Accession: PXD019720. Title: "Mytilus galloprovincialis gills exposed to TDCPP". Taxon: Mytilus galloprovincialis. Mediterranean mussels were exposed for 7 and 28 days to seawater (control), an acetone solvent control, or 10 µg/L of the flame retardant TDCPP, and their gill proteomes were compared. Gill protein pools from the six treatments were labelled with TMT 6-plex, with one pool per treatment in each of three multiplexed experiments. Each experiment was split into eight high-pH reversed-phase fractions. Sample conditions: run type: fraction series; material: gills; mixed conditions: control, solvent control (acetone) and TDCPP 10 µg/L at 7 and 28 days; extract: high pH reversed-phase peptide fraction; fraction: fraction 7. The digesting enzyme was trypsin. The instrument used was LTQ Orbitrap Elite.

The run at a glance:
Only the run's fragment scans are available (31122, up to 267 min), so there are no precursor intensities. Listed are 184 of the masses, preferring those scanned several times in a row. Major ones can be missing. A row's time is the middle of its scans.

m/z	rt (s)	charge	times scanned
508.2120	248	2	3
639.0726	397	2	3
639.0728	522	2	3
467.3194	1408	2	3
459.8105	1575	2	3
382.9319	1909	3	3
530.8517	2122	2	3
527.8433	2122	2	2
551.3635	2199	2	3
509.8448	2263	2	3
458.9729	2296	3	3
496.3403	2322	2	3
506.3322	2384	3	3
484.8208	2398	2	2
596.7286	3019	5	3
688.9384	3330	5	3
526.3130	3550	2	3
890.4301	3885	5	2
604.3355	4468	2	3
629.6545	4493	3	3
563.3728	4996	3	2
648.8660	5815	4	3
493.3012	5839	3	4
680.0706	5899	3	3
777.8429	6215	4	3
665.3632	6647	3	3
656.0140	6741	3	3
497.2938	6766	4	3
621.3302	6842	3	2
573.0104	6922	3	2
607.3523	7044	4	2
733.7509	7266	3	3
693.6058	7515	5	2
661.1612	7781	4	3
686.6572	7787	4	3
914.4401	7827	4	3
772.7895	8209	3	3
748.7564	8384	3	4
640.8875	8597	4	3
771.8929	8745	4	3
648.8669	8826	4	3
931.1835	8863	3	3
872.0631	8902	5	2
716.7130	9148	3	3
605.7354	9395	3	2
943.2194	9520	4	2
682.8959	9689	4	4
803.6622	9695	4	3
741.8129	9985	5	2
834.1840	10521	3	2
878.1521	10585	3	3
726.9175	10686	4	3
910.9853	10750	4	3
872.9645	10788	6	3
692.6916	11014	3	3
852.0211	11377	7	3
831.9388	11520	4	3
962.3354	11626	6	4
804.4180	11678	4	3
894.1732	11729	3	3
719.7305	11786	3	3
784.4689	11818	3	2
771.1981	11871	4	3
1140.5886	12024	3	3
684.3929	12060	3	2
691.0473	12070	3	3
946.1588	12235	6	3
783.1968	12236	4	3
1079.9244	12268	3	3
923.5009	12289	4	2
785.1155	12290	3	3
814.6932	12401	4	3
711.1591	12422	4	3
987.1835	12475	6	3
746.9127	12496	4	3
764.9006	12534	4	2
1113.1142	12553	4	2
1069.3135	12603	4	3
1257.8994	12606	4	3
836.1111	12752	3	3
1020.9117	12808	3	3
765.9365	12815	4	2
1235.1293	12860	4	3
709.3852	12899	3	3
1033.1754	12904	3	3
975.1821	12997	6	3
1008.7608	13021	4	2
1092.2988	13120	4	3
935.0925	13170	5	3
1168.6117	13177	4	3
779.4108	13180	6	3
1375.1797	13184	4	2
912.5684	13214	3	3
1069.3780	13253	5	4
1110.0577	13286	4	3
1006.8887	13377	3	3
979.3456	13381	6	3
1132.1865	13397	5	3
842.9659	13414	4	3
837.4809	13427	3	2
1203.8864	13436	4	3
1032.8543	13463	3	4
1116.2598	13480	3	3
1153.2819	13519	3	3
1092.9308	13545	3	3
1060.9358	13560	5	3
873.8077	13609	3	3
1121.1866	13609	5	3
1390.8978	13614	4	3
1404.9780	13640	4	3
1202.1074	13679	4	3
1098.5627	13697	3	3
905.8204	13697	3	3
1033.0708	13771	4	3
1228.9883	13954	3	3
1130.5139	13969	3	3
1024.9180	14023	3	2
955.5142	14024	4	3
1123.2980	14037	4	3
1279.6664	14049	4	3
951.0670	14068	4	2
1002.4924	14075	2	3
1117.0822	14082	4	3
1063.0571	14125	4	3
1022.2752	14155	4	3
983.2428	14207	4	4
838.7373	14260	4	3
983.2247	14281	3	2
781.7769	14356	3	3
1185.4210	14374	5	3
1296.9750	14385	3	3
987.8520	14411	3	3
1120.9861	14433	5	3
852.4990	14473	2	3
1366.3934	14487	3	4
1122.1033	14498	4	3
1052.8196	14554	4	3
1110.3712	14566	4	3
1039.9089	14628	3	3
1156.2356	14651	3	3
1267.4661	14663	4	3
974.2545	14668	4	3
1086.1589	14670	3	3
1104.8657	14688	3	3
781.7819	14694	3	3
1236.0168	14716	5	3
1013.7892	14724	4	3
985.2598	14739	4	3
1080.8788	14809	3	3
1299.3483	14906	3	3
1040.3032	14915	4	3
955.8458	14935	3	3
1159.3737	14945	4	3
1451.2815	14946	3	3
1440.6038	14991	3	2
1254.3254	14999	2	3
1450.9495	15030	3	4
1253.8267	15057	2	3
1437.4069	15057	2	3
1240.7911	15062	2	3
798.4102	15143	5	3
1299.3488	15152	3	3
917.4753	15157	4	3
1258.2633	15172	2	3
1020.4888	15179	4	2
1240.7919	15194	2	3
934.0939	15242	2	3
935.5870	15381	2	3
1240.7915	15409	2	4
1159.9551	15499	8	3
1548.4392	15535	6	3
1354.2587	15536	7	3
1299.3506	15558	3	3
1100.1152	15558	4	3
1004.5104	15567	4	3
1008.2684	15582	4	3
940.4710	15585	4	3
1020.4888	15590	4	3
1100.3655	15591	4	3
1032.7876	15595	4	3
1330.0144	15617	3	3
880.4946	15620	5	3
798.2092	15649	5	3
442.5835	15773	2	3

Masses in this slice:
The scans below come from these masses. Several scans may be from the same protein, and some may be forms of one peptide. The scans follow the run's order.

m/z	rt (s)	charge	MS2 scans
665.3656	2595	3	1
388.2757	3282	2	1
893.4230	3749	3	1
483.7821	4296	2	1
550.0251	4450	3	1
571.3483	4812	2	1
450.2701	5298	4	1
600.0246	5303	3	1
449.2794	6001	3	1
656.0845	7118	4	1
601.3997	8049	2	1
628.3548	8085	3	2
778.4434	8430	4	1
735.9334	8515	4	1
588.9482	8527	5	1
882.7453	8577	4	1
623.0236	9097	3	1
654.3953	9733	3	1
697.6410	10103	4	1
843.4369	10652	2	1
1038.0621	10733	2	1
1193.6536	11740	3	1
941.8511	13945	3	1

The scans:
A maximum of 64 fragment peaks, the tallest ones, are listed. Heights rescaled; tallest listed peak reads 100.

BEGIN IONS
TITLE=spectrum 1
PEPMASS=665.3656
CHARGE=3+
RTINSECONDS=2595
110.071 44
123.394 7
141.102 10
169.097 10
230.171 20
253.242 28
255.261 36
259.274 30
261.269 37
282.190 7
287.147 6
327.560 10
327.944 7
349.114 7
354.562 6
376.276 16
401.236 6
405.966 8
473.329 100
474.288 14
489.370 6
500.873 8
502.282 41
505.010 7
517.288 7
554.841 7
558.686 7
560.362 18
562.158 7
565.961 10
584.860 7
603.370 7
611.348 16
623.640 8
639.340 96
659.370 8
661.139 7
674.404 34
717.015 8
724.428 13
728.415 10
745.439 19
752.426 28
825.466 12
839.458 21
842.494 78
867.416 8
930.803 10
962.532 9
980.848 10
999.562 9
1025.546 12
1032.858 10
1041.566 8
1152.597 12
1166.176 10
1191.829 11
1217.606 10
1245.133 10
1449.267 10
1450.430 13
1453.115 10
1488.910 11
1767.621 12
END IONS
Fragment assignments: 376.276 -> y1 | 473.329 -> y2 | 560.362 -> y3 | 674.404 -> y4 | 745.439 -> y5 | 842.494 -> y6 | 401.236 -> b2 | 502.282 -> b3 | 639.340 -> b4 | 752.426 -> b5 | 839.458 -> b6 | 1152.597 -> b9 | 728.415 -> y5-NH3 | 825.466 -> y6-NH3 | 474.288 -> a3 | 611.348 -> a4 | 724.428 -> a5 | 141.102 -> internal PA-CO | 169.097 -> internal PA | 110.071 -> imm. H | 230.171 -> intact tag
Top candidate: (+229.16)-GNTHLSQGQPANSPK(+229.16), high
Source protein: Neurofibromin 1 (MGAL_10B084961, A0A8B6CAP8)

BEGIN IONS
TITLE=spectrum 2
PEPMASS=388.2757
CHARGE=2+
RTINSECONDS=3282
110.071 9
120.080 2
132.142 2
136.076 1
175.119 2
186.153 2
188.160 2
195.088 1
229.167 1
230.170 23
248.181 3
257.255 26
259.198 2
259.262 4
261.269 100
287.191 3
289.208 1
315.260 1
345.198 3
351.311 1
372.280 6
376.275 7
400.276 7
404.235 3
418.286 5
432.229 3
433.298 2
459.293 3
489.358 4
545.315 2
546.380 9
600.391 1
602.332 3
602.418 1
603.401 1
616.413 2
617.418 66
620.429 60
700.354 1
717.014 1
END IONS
Fragment assignments: none made
Top candidate: unassigned

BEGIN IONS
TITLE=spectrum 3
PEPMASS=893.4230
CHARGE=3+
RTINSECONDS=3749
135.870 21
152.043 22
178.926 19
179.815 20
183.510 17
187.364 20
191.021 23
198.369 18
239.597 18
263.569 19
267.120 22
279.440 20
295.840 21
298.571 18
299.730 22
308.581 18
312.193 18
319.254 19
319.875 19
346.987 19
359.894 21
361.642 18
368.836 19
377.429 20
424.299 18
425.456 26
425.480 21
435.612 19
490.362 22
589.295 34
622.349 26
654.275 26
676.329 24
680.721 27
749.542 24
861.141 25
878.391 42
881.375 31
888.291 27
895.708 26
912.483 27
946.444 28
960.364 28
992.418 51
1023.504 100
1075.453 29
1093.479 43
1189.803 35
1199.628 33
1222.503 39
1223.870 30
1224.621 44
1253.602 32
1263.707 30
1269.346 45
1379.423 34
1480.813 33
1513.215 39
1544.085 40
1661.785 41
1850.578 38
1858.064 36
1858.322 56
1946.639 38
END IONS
Fragment assignments: 1023.504 -> y9 | 589.295 -> b4 | 676.329 -> b5 | 878.391 -> b7 | 992.418 -> b9 | 1093.479 -> b10 | 1075.453 -> b10-H2O
Top candidate: (+229.16)-GC(+57.02)AASSDGGTQYASLGQHGQQNVR, fairly high
Source protein: Calpain, invertebrate (MGAL_10B038375, A0A8B6EJ82)

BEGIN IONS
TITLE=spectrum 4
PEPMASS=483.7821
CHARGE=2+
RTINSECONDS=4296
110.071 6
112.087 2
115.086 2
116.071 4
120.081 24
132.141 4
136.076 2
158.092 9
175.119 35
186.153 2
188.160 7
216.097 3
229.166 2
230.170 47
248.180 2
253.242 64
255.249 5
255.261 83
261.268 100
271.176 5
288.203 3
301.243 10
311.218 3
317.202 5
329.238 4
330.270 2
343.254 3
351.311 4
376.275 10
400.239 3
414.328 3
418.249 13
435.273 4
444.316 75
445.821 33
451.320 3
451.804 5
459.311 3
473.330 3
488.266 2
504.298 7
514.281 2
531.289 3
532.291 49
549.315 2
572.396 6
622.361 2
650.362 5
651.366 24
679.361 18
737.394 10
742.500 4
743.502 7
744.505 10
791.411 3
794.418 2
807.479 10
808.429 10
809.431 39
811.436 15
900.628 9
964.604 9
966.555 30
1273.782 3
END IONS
Fragment assignments: 175.119 -> y1 | 288.203 -> y2 | 435.273 -> y3 | 549.315 -> y5 | 650.362 -> y6 | 317.202 -> b1 | 418.249 -> b2 | 532.291 -> b4 | 679.361 -> b5 | 158.092 -> y1-NH3 | 271.176 -> y2-NH3 | 400.239 -> b2-H2O | 514.281 -> b4-H2O | 504.298 -> a4 | 651.366 -> a5 | 966.555 -> p | 216.097 -> internal TGG | 112.087 -> imm. R-NH3 | 120.081 -> imm. F | 230.170 -> intact tag
Top candidate: (+229.16)-STGGFLR, medium
Source protein: SAP domain-containing protein (MGAL_10B080126, A0A8B6GTQ3), if the peptide is right

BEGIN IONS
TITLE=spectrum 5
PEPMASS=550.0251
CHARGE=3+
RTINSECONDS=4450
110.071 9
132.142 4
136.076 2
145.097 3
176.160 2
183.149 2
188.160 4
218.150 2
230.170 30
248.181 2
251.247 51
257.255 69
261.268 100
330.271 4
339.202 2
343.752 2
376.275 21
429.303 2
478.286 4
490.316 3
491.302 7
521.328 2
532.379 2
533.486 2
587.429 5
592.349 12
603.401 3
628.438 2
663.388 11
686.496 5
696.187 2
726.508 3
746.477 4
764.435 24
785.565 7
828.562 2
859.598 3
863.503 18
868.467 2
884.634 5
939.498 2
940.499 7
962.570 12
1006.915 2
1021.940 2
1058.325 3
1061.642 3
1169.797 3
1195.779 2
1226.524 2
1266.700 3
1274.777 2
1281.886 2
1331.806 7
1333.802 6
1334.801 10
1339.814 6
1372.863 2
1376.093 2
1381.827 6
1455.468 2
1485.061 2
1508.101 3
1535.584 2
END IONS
Fragment assignments: 376.275 -> y1 | 491.302 -> y2 | 592.349 -> y3 | 663.388 -> y4 | 764.435 -> y5 | 863.503 -> y6 | 962.570 -> y7 | 1061.642 -> y8 | 587.429 -> b1 | 686.496 -> b2 | 343.752 -> b2^2+ | 785.565 -> b3 | 884.634 -> b4 | 230.170 -> intact tag
Top candidate: (+229.16)-K(+229.16)VVVTATDK(+229.16), high
Source protein: Uncharacterized protein (MGAL_10B081996, A0A8B6C387)

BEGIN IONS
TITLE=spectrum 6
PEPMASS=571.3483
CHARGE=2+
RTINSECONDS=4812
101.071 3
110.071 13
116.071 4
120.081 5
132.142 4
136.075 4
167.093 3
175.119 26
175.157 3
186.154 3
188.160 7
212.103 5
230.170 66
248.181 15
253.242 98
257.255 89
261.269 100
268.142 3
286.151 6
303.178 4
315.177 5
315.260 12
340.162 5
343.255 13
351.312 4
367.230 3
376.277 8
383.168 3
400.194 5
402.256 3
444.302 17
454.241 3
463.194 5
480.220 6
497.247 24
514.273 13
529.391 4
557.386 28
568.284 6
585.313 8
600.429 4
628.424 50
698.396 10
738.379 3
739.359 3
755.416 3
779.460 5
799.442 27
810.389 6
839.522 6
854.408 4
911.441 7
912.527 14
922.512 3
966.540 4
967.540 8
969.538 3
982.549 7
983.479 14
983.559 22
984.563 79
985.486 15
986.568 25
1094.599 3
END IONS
Fragment assignments: 175.119 -> y1 | 303.178 -> y2 | 514.273 -> y4 | 585.313 -> y5 | 698.396 -> y6 | 799.442 -> y7 | 343.255 -> b1 | 444.302 -> b2 | 557.386 -> b3 | 628.424 -> b4 | 839.522 -> b6 | 286.151 -> y2-NH3 | 400.194 -> y3-NH3 | 497.247 -> y4-NH3 | 568.284 -> y5-NH3 | 315.260 -> a1 | 529.391 -> a3 | 600.429 -> a4 | 340.162 -> internal PNQ | 101.071 -> imm. Q | 230.170 -> intact tag
Top candidate: (+229.16)-LTLAPNQR, high
Source protein: Partitioning defective protein 6 (MGAL_10B061622, A0A8B6F0G8)

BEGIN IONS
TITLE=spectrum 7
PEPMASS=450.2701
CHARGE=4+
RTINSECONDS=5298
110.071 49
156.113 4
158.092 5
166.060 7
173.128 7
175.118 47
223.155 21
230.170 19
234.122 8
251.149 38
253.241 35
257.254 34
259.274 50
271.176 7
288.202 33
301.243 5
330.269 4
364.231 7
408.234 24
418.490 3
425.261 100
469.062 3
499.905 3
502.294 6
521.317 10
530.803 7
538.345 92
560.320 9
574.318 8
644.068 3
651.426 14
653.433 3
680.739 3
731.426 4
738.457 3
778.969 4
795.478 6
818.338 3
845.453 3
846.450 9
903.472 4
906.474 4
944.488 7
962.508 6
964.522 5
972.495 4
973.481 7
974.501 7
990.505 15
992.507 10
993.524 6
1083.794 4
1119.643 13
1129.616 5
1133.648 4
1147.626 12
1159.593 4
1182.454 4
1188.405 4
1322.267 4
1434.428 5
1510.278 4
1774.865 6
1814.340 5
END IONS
Fragment assignments: 175.118 -> y1 | 288.202 -> y2 | 425.261 -> y3 | 538.345 -> y4 | 651.426 -> y5 | 738.457 -> y6 | 795.478 -> y7 | 502.294 -> b5^2+ | 530.803 -> b6^2+ | 1147.626 -> b7 | 574.318 -> b7^2+ | 158.092 -> y1-NH3 | 271.176 -> y2-NH3 | 408.234 -> y3-NH3 | 521.317 -> y4-NH3 | 1129.616 -> b7-H2O | 301.243 -> a1 | 223.155 -> internal LH-CO | 251.149 -> internal LH | 364.231 -> internal ILH | 560.320 -> internal K(+229.16)SD | 110.071 -> imm. H | 230.170 -> intact tag
Top candidate: (+229.16)-VK(+229.16)SDDGSILHLR, high
Source protein: Cystatin-A/B (MGAL_10B028728, A0A8B6BWY3)

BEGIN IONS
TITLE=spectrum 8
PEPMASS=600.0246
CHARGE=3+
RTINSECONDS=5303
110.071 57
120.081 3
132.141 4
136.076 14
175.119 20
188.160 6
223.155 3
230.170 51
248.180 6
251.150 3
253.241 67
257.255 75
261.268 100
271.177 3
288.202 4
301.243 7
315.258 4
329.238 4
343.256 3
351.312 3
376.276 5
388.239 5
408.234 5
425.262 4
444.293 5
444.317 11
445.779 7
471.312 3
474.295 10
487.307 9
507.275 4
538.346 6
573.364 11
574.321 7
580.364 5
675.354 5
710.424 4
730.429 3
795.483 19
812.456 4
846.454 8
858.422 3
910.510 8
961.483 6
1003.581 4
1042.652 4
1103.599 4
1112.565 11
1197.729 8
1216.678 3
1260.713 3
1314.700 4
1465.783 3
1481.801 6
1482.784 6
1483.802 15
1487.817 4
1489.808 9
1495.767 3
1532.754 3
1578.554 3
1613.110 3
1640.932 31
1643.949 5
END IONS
Same neutral mass as scan 7, in a different charge state and at about the same time. The peaks in common include that scan's b7^2+, y1, y2, y3, y4 and y7.
Fragment assignments: 175.119 -> y1 | 288.202 -> y2 | 425.262 -> y3 | 538.346 -> y4 | 795.483 -> y7 | 910.510 -> y8 | 1112.565 -> y10 | 329.238 -> b1 | 1003.581 -> b5 | 574.321 -> b7^2+ | 1260.713 -> b8 | 271.177 -> y2-NH3 | 408.234 -> y3-NH3 | 301.243 -> a1 | 675.354 -> internal K(+229.16)SDD | 110.071 -> imm. H | 230.170 -> intact tag
Top candidate: (+229.16)-VK(+229.16)SDDGSILHLR, high
Source protein: Cystatin-A/B (MGAL_10B028728, A0A8B6BWY3)

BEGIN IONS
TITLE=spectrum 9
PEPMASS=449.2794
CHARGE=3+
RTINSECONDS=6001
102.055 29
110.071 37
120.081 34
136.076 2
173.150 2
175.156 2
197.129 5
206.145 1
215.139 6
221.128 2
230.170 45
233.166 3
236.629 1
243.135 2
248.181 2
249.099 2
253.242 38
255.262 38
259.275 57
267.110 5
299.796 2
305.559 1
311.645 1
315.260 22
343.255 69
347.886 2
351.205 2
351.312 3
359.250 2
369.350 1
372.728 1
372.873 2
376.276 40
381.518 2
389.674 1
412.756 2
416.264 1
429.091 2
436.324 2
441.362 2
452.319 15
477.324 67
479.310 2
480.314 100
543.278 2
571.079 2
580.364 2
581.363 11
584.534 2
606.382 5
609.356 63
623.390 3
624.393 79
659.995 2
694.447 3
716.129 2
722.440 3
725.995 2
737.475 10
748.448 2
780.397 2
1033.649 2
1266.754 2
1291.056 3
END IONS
Fragment assignments: 376.276 -> y1 | 477.324 -> y2 | 624.393 -> y3 | 737.475 -> y4 | 343.255 -> b1 | 480.314 -> b2 | 609.356 -> b3 | 722.440 -> b4 | 359.250 -> y1-NH3 | 606.382 -> y3-H2O | 315.260 -> a1 | 452.319 -> a2 | 581.363 -> a3 | 694.447 -> a4 | 215.139 -> internal EI-CO | 243.135 -> internal EI | 249.099 -> internal HE-H2O | 267.110 -> internal HE | 102.055 -> imm. E | 110.071 -> imm. H | 120.081 -> imm. F | 230.170 -> intact tag
Top candidate: (+229.16)-LHEIFTK(+229.16), high
Source protein: Solute carrier family 25 (Mitochondrial phosphate transporter), member 23/24/25/41 (MGAL_10B016271, A0A8B6GJA5)

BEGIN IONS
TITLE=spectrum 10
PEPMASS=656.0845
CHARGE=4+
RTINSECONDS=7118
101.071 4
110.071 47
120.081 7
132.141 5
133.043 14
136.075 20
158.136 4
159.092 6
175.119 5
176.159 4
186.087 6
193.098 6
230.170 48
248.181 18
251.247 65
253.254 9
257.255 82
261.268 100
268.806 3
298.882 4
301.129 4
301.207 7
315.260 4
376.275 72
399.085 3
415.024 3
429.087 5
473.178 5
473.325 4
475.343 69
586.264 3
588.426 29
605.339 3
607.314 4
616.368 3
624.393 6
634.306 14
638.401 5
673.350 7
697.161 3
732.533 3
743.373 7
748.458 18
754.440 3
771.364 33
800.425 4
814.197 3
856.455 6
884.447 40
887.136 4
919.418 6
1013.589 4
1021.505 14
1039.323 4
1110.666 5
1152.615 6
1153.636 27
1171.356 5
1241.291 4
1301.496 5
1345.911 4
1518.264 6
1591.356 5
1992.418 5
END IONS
Fragment assignments: 376.275 -> y1 | 475.343 -> y2 | 588.426 -> y3 | 748.458 -> y4 | 1152.615 -> y8 | 634.306 -> b4 | 771.364 -> b5 | 884.447 -> b6 | 1021.505 -> b7 | 743.373 -> a5 | 856.455 -> a6 | 473.178 -> internal HYGD | 110.071 -> imm. H | 133.043 -> imm. C(cam) | 136.075 -> imm. Y | 230.170 -> intact tag
Top candidate: (+229.16)-EGSMHLHYGDLTDSTC(+57.02)LVK(+229.16), high
Source protein: GDP-mannose 4,6 dehydratase (MGAL_10B025326, A0A8B6F978)

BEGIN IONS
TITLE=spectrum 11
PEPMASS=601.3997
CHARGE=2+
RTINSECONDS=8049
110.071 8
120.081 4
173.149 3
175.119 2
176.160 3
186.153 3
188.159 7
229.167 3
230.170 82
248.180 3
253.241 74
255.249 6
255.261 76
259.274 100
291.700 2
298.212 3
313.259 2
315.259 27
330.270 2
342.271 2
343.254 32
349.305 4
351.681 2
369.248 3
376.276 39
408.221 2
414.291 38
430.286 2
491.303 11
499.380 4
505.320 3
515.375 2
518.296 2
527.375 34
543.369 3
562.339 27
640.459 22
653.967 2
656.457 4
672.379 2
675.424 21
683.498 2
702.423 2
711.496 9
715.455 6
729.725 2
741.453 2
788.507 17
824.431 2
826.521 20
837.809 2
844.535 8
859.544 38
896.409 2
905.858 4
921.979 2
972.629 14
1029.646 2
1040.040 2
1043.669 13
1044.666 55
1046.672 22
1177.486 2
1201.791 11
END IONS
Fragment assignments: 376.276 -> y1 | 491.303 -> y2 | 562.339 -> y3 | 675.424 -> y4 | 788.507 -> y5 | 859.544 -> y6 | 343.254 -> b1 | 414.291 -> b2 | 527.375 -> b3 | 640.459 -> b4 | 711.496 -> b5 | 826.521 -> b6 | 315.259 -> a1 | 499.380 -> a3 | 683.498 -> a5 | 1201.791 -> p | 298.212 -> internal ALL | 369.248 -> internal ALLA | 230.170 -> intact tag
Top candidate: (+229.16)-IALLADK(+229.16), high
Source protein: 4a-hydroxytetrahydrobiopterin dehydratase (MGAL_10B048599, A0A8B6FVC2)

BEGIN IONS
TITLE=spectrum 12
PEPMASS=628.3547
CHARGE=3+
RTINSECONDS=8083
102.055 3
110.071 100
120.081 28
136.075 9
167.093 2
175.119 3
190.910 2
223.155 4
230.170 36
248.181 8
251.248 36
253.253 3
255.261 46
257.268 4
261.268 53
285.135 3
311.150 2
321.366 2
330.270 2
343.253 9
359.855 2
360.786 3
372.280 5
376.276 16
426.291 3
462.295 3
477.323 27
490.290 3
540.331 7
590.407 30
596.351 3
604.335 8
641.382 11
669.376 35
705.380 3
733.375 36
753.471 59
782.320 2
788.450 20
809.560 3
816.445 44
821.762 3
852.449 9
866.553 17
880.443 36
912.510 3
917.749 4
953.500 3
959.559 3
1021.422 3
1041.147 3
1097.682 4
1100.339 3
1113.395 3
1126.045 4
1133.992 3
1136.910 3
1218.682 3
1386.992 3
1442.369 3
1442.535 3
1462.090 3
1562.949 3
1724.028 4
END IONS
Fragment assignments: 376.276 -> y1 | 477.323 -> y2 | 590.407 -> y3 | 753.471 -> y4 | 866.553 -> y5 | 490.290 -> b2 | 604.335 -> b3 | 733.375 -> b4 | 880.443 -> b5 | 426.291 -> b2-CH4SO | 540.331 -> b3-CH4SO | 669.376 -> b4-CH4SO | 816.445 -> b5-CH4SO | 953.500 -> b6-CH4SO | 462.295 -> a2 | 705.380 -> a4 | 852.449 -> a5 | 285.135 -> internal FH | 102.055 -> imm. E | 110.071 -> imm. H | 120.081 -> imm. F | 136.075 -> imm. Y | 230.170 -> intact tag
Top candidate: (+229.16)-M(+15.99)INEFHIYLTK(+229.16), high
Source protein: Aspartate aminotransferase (MGAL_10B071831, A0A8B6G9A0)

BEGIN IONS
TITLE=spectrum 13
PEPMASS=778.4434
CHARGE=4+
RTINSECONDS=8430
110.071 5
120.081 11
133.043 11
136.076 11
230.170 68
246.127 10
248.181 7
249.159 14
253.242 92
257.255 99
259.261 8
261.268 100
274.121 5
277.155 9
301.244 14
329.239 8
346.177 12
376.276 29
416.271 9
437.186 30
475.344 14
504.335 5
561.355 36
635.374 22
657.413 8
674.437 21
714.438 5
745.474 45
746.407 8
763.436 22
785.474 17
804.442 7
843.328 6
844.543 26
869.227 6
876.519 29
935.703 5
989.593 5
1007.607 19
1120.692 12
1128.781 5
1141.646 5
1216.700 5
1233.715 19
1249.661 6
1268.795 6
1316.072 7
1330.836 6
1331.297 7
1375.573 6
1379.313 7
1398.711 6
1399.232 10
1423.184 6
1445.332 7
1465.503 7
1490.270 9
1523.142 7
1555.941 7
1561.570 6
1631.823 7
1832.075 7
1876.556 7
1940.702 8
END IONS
Fragment assignments: 376.276 -> y1 | 475.344 -> y2 | 635.374 -> y3 | 763.436 -> y4 | 876.519 -> y5 | 989.593 -> y6 | 1233.715 -> y8 | 329.239 -> b1 | 416.271 -> b2 | 657.413 -> b5 | 714.438 -> b6 | 785.474 -> b7 | 746.407 -> y4-NH3 | 1216.700 -> y8-NH3 | 301.244 -> a1 | 120.081 -> imm. F | 133.043 -> imm. C(cam) | 136.076 -> imm. Y | 230.170 -> intact tag
Top candidate: (+229.16)-VSLGAGAYRDDQGK(+229.16)PFILQC(+57.02)VK(+229.16) with an M+1 precursor, high
Source protein: Aspartate aminotransferase (MGAL_10B071831, A0A8B6G9A0)

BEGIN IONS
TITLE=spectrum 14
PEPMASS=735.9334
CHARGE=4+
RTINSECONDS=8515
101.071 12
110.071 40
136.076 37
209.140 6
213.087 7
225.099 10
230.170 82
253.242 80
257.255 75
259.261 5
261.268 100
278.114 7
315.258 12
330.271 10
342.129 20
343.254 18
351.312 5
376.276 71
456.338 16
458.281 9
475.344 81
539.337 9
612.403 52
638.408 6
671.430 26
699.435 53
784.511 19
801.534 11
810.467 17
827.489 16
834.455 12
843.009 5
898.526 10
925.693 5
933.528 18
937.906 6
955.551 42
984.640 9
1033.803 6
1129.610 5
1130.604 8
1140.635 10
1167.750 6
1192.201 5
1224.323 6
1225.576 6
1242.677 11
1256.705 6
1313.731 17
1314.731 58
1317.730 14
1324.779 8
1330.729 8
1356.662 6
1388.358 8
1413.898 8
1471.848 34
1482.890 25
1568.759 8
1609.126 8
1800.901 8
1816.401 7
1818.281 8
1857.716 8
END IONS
Fragment assignments: 376.276 -> y1 | 475.344 -> y2 | 612.403 -> y3 | 699.435 -> y4 | 827.489 -> y5 | 898.526 -> y6 | 955.551 -> y7 | 343.254 -> b1 | 456.338 -> b2 | 671.430 -> b4 | 784.511 -> b5 | 1482.890 -> b9 | 810.467 -> y5-NH3 | 315.258 -> a1 | 213.087 -> internal PD | 225.099 -> internal SH | 278.114 -> internal YN | 342.129 -> internal PDE | 101.071 -> imm. Q | 110.071 -> imm. H | 136.076 -> imm. Y | 230.170 -> intact tag
Top candidate: (+229.16)-IISQIK(+229.16)PDEIYNLGAQSHVK(+229.16), high
Source protein: GDP-mannose 4,6 dehydratase (MGAL_10B025326, A0A8B6F978)

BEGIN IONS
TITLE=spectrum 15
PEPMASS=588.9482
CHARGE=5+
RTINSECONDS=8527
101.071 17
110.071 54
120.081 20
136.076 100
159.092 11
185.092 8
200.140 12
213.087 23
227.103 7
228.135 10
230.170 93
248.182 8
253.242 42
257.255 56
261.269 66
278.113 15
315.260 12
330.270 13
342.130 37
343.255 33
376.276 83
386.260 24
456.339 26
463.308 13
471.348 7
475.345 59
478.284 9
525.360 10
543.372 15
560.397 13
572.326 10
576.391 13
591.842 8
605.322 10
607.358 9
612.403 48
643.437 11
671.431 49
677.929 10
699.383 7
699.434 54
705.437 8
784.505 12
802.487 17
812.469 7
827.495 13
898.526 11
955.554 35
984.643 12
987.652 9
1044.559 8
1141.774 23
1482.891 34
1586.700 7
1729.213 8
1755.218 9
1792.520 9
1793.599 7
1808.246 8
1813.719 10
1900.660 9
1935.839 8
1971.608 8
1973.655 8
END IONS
Same neutral mass as scan 14, at another charge and at about the same time. Recurring here: scan 14's b9, y1, y2, y3, y4, y5, y6 and y7.
Fragment assignments: 376.276 -> y1 | 475.345 -> y2 | 612.403 -> y3 | 699.434 -> y4 | 827.495 -> y5 | 898.526 -> y6 | 955.554 -> y7 | 478.284 -> y7^2+ | 591.842 -> y9^2+ | 343.255 -> b1 | 456.339 -> b2 | 543.372 -> b3 | 671.431 -> b4 | 1141.774 -> b6 | 1482.891 -> b9 | 525.360 -> b3-H2O | 315.260 -> a1 | 643.437 -> a4 | 185.092 -> internal PD-CO | 200.140 -> internal NL-CO | 213.087 -> internal PD | 228.135 -> internal NL | 278.113 -> internal YN | 342.130 -> internal PDE | 471.348 -> internal IK(+229.16) | 101.071 -> imm. Q | 110.071 -> imm. H | 136.076 -> imm. Y | 230.170 -> intact tag
Top candidate: (+229.16)-IISQIK(+229.16)PDEIYNLGAQSHVK(+229.16), high
Source protein: GDP-mannose 4,6 dehydratase (MGAL_10B025326, A0A8B6F978)

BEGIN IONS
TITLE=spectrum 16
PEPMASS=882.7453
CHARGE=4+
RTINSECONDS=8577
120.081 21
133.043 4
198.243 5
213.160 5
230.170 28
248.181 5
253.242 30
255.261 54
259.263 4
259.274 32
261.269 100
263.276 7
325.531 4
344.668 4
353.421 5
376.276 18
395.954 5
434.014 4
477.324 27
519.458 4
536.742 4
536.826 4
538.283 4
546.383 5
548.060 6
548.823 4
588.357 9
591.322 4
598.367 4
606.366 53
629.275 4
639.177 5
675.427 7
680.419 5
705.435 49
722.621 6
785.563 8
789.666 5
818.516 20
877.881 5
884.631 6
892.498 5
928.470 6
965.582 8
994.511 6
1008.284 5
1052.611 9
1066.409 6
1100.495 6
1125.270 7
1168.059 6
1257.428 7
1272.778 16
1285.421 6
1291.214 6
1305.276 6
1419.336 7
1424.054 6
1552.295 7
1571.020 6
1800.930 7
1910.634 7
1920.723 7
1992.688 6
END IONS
Compared with scan 5, this peptide measures about 1879.90 Da heavier. Shared peaks include that scan's b3, b4 and y1.
Fragment assignments: 376.276 -> y1 | 477.324 -> y2 | 606.366 -> y3 | 705.435 -> y4 | 818.516 -> y5 | 965.582 -> y6 | 1052.611 -> y7 | 785.563 -> b3 | 884.631 -> b4 | 1272.778 -> b8 | 588.357 -> y3-H2O | 120.081 -> imm. F | 133.043 -> imm. C(cam) | 230.170 -> intact tag
Top candidate: (+229.16)-K(+229.16)VVVTATDK(+229.16)WGAEDQC(+57.02)SFLVETK(+229.16), fairly high
Source protein: Uncharacterized protein (MGAL_10B081996, A0A8B6C387)

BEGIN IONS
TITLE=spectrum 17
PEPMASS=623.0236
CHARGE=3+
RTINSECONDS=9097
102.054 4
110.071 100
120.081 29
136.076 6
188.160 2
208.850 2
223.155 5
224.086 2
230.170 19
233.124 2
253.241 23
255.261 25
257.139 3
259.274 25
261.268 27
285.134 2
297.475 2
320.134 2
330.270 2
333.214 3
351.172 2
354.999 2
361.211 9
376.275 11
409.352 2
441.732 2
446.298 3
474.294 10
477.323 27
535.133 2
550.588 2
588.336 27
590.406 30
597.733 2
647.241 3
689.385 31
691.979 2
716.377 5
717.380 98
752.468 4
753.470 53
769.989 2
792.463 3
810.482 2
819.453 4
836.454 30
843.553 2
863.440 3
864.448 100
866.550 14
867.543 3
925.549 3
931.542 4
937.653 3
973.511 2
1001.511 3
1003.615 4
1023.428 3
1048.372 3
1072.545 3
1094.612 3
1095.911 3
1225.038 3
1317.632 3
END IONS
Against scan 12, this peptide measures about 15.99 Da lighter. Shared peaks include scan 12's y1, y2, y3, y4 and y5. Shifted by that mass: scan 12's b2 to 474.294, b3 to 588.336, b4 to 717.380, b5 to 864.448.
Fragment assignments: 376.275 -> y1 | 477.323 -> y2 | 590.406 -> y3 | 753.470 -> y4 | 866.550 -> y5 | 1003.615 -> y6 | 361.211 -> b1 | 474.294 -> b2 | 588.336 -> b3 | 717.380 -> b4 | 864.448 -> b5 | 1001.511 -> b6 | 333.214 -> a1 | 446.298 -> a2 | 689.385 -> a4 | 836.454 -> a5 | 973.511 -> a6 | 257.139 -> internal FH-CO | 285.134 -> internal FH | 102.054 -> imm. E | 110.071 -> imm. H | 120.081 -> imm. F | 136.076 -> imm. Y | 230.170 -> intact tag
Top candidate: (+229.16)-MINEFHIYLTK(+229.16), high
Source protein: Aspartate aminotransferase (MGAL_10B071831, A0A8B6G9A0)

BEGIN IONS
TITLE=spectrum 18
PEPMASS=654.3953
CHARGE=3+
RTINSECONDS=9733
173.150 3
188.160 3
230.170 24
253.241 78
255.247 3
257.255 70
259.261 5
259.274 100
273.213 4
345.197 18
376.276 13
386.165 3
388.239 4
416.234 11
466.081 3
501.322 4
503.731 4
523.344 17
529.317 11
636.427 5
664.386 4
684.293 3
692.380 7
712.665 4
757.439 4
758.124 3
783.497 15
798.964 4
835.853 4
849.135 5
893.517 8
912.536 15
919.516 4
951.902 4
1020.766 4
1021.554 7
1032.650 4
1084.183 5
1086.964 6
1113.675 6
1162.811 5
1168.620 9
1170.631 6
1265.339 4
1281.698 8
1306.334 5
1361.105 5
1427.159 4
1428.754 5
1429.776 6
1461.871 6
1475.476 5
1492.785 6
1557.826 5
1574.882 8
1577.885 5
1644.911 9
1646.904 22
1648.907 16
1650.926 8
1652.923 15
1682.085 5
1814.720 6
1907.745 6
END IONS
Fragment assignments: 376.276 -> y1 | 523.344 -> y2 | 636.427 -> y3 | 783.497 -> y4 | 912.536 -> y5 | 345.197 -> b1 | 416.234 -> b2 | 529.317 -> b3 | 692.380 -> b4 | 388.239 -> a2 | 501.322 -> a3 | 664.386 -> a4 | 230.170 -> intact tag
Top candidate: (+229.16)-DAIYK(+229.16)EFLFK(+229.16), high
Source protein: 4a-hydroxytetrahydrobiopterin dehydratase (MGAL_10B048599, A0A8B6FVC2)

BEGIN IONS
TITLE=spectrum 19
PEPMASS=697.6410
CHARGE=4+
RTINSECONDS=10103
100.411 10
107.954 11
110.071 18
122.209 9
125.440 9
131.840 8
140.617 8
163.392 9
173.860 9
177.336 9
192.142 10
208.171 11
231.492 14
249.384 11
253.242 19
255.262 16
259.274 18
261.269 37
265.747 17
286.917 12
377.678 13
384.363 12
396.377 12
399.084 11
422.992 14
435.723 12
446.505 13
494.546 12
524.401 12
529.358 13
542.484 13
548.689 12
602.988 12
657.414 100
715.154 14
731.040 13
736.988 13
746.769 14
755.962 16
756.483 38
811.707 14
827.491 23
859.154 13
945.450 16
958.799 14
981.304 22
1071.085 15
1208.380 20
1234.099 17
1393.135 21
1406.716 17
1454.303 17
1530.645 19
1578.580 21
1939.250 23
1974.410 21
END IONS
Fragment assignments: 827.491 -> y5 | 529.358 -> b3 | 657.414 -> b5 | 756.483 -> b6 | 110.071 -> imm. H
Top candidate: (+229.16)-ISVAGVTSGNVDYVANAIHQVSK(+229.16), low
Source protein: Aspartate aminotransferase (MGAL_10B071831, A0A8B6G9A0), if the peptide is right

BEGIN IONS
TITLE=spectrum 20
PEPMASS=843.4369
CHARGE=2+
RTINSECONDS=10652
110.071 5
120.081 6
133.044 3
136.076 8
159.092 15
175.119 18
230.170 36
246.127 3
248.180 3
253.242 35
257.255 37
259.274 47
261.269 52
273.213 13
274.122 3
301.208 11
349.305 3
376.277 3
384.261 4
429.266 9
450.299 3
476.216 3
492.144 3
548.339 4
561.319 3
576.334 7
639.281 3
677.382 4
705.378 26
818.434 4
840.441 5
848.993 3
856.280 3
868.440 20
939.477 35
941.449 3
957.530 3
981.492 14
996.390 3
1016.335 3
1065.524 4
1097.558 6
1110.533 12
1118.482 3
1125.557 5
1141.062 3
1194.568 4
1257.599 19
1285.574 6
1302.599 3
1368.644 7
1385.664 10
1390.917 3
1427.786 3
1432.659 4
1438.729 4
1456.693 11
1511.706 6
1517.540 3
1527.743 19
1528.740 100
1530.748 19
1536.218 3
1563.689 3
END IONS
Fragment assignments: 175.119 -> y1 | 561.319 -> y4 | 818.434 -> y6 | 981.492 -> y7 | 1110.533 -> y8 | 1257.599 -> y9 | 1385.664 -> y10 | 301.208 -> b1 | 429.266 -> b2 | 576.334 -> b3 | 705.378 -> b4 | 868.440 -> b5 | 939.477 -> b6 | 1125.557 -> b7 | 384.261 -> y3-NH3 | 1368.644 -> y10-NH3 | 273.213 -> a1 | 548.339 -> a3 | 677.382 -> a4 | 840.441 -> a5 | 1097.558 -> a7 | 120.081 -> imm. F | 133.044 -> imm. C(cam) | 136.076 -> imm. Y | 159.092 -> imm. W | 230.170 -> intact tag
Top candidate: (+229.16)-AQFEYAWC(+57.02)LIR, high
Source protein: Mitochondrial fission 1 protein (MGAL_10B041287, A0A8B6H8V1)

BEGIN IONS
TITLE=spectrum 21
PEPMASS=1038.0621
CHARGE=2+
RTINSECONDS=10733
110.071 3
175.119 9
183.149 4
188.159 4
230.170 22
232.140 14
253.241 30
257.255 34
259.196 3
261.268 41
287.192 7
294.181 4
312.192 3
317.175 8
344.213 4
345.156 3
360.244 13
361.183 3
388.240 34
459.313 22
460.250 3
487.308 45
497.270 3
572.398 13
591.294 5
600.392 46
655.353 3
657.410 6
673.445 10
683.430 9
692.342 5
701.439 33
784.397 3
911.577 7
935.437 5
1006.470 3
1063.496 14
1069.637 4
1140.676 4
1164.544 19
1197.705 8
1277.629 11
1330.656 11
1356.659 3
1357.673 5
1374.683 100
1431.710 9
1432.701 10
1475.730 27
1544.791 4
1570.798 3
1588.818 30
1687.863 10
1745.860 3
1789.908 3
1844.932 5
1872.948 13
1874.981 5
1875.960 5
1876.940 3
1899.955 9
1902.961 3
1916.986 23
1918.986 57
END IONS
Fragment assignments: 175.119 -> y1 | 232.140 -> y2 | 361.183 -> y3 | 460.250 -> y4 | 591.294 -> y5 | 692.342 -> y6 | 935.437 -> y8 | 1006.470 -> y9 | 1063.496 -> y10 | 1164.544 -> y11 | 1277.629 -> y12 | 1374.683 -> y13 | 1475.730 -> y14 | 1588.818 -> y15 | 287.192 -> b1 | 388.240 -> b2 | 487.308 -> b3 | 600.392 -> b4 | 701.439 -> b5 | 911.577 -> b7 | 1069.637 -> b9 | 1140.676 -> b10 | 1197.705 -> b11 | 1356.659 -> y13-H2O | 1570.798 -> y15-H2O | 683.430 -> b5-H2O | 259.196 -> a1 | 360.244 -> a2 | 459.313 -> a3 | 572.398 -> a4 | 673.445 -> a5 | 294.181 -> internal LTP-H2O | 312.192 -> internal LTP | 345.156 -> internal GWT | 497.270 -> internal PLTGAG | 230.170 -> intact tag
Top candidate: (+229.16)-GTVLTPLTGAGWTMVEGR, high
Source protein: 4a-hydroxytetrahydrobiopterin dehydratase (MGAL_10B048599, A0A8B6FVC2)

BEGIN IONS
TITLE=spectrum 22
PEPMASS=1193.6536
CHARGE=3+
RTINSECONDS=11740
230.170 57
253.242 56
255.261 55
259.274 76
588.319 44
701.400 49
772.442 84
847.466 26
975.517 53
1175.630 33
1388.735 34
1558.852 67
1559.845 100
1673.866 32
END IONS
Fragment assignments: 847.466 -> y9 | 975.517 -> y10 | 1175.630 -> y12 | 1388.735 -> y14 | 1558.852 -> y16 | 1673.866 -> y17 | 588.319 -> b4 | 701.400 -> b5 | 772.442 -> b6 | 230.170 -> intact tag | 1559.845 -> y16 M+1
Top candidate: (+229.16)-ASAELAFGADSSVIK(+229.16)DGLNVTVQGISGTGSLR, fairly high
Source protein: Aspartate aminotransferase (MGAL_10B071831, A0A8B6G9A0)

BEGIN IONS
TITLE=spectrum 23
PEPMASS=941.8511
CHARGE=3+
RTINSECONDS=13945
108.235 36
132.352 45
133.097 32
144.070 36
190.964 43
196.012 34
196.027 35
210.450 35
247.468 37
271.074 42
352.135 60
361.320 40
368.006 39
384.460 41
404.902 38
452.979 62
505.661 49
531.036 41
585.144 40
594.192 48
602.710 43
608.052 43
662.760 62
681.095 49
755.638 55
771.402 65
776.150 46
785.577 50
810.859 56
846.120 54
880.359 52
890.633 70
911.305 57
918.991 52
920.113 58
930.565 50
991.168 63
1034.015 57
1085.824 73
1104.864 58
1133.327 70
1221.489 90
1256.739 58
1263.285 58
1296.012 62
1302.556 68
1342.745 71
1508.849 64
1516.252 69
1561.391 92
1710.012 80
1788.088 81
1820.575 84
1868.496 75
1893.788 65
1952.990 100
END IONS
Fragment assignments: none made
Top candidate: unknown

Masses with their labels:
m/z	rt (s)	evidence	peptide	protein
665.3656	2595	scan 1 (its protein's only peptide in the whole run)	(+229.16)-GNTHLSQGQPANSPK(+229.16)	Neurofibromin 1 (A0A8B6CAP8) (rests on one peptide)
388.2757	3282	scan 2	unlabelled	-
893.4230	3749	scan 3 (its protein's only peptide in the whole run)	(+229.16)-GC(+57.02)AASSDGGTQYASLGQHGQQNVR	Calpain, invertebrate (A0A8B6EJ82) (rests on one peptide)
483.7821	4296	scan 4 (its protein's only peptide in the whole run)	(+229.16)-STGGFLR (uncertain)	SAP domain-containing protein (A0A8B6GTQ3), if the peptide is right (rests on one peptide)
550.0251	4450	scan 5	(+229.16)-K(+229.16)VVVTATDK(+229.16)	Uncharacterized protein (A0A8B6C387)
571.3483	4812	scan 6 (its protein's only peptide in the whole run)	(+229.16)-LTLAPNQR	Partitioning defective protein 6 (A0A8B6F0G8) (rests on one peptide)
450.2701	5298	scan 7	(+229.16)-VK(+229.16)SDDGSILHLR	Cystatin-A/B (A0A8B6BWY3)
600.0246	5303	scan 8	(+229.16)-VK(+229.16)SDDGSILHLR	Cystatin-A/B (A0A8B6BWY3)
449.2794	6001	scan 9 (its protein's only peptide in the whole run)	(+229.16)-LHEIFTK(+229.16)	Solute carrier family 25 (Mitochondrial phosphate transporter), member 23/24/25/41 (A0A8B6GJA5) (rests on one peptide)
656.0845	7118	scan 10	(+229.16)-EGSMHLHYGDLTDSTC(+57.02)LVK(+229.16)	GDP-mannose 4,6 dehydratase (A0A8B6F978)
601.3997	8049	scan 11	(+229.16)-IALLADK(+229.16)	4a-hydroxytetrahydrobiopterin dehydratase (A0A8B6FVC2)
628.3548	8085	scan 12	(+229.16)-M(+15.99)INEFHIYLTK(+229.16)	Aspartate aminotransferase (A0A8B6G9A0)
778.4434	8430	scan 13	(+229.16)-VSLGAGAYRDDQGK(+229.16)PFILQC(+57.02)VK(+229.16) with an M+1 precursor	Aspartate aminotransferase (A0A8B6G9A0)
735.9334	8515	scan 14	(+229.16)-IISQIK(+229.16)PDEIYNLGAQSHVK(+229.16)	GDP-mannose 4,6 dehydratase (A0A8B6F978)
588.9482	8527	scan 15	(+229.16)-IISQIK(+229.16)PDEIYNLGAQSHVK(+229.16)	GDP-mannose 4,6 dehydratase (A0A8B6F978)
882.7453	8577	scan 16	(+229.16)-K(+229.16)VVVTATDK(+229.16)WGAEDQC(+57.02)SFLVETK(+229.16)	Uncharacterized protein (A0A8B6C387)
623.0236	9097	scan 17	(+229.16)-MINEFHIYLTK(+229.16)	Aspartate aminotransferase (A0A8B6G9A0)
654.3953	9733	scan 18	(+229.16)-DAIYK(+229.16)EFLFK(+229.16)	4a-hydroxytetrahydrobiopterin dehydratase (A0A8B6FVC2)
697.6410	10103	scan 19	(+229.16)-ISVAGVTSGNVDYVANAIHQVSK(+229.16) (uncertain)	Aspartate aminotransferase (A0A8B6G9A0), if the peptide is right
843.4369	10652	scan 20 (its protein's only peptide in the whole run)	(+229.16)-AQFEYAWC(+57.02)LIR	Mitochondrial fission 1 protein (A0A8B6H8V1) (rests on one peptide)
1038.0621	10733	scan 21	(+229.16)-GTVLTPLTGAGWTMVEGR	4a-hydroxytetrahydrobiopterin dehydratase (A0A8B6FVC2)
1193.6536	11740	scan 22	(+229.16)-ASAELAFGADSSVIK(+229.16)DGLNVTVQGISGTGSLR	Aspartate aminotransferase (A0A8B6G9A0)
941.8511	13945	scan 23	unlabelled	-

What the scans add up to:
- Scans 5 and 16: 2 peptides of Uncharacterized protein (MGAL_10B081996, A0A8B6C387). These scans cover residues 450-472 of its 900 residues.
- Scans 10, 14 and 15: 2 peptides of GDP-mannose 4,6 dehydratase (MGAL_10B025326, A0A8B6F978). These scans cover residues 63-101 of its 298 residues.
- Scans 11, 18 and 21: 3 peptides of 4a-hydroxytetrahydrobiopterin dehydratase (MGAL_10B048599, A0A8B6FVC2). These scans cover residues 556-583 and 595-601 of its 647 residues.
- Scans 12, 13, 17 and 22: 3 peptides of Aspartate aminotransferase (MGAL_10B071831, A0A8B6G9A0). These scans cover residues 58-79, 106-137 and 392-402 of its 428 residues. Scan 19 may belong here too.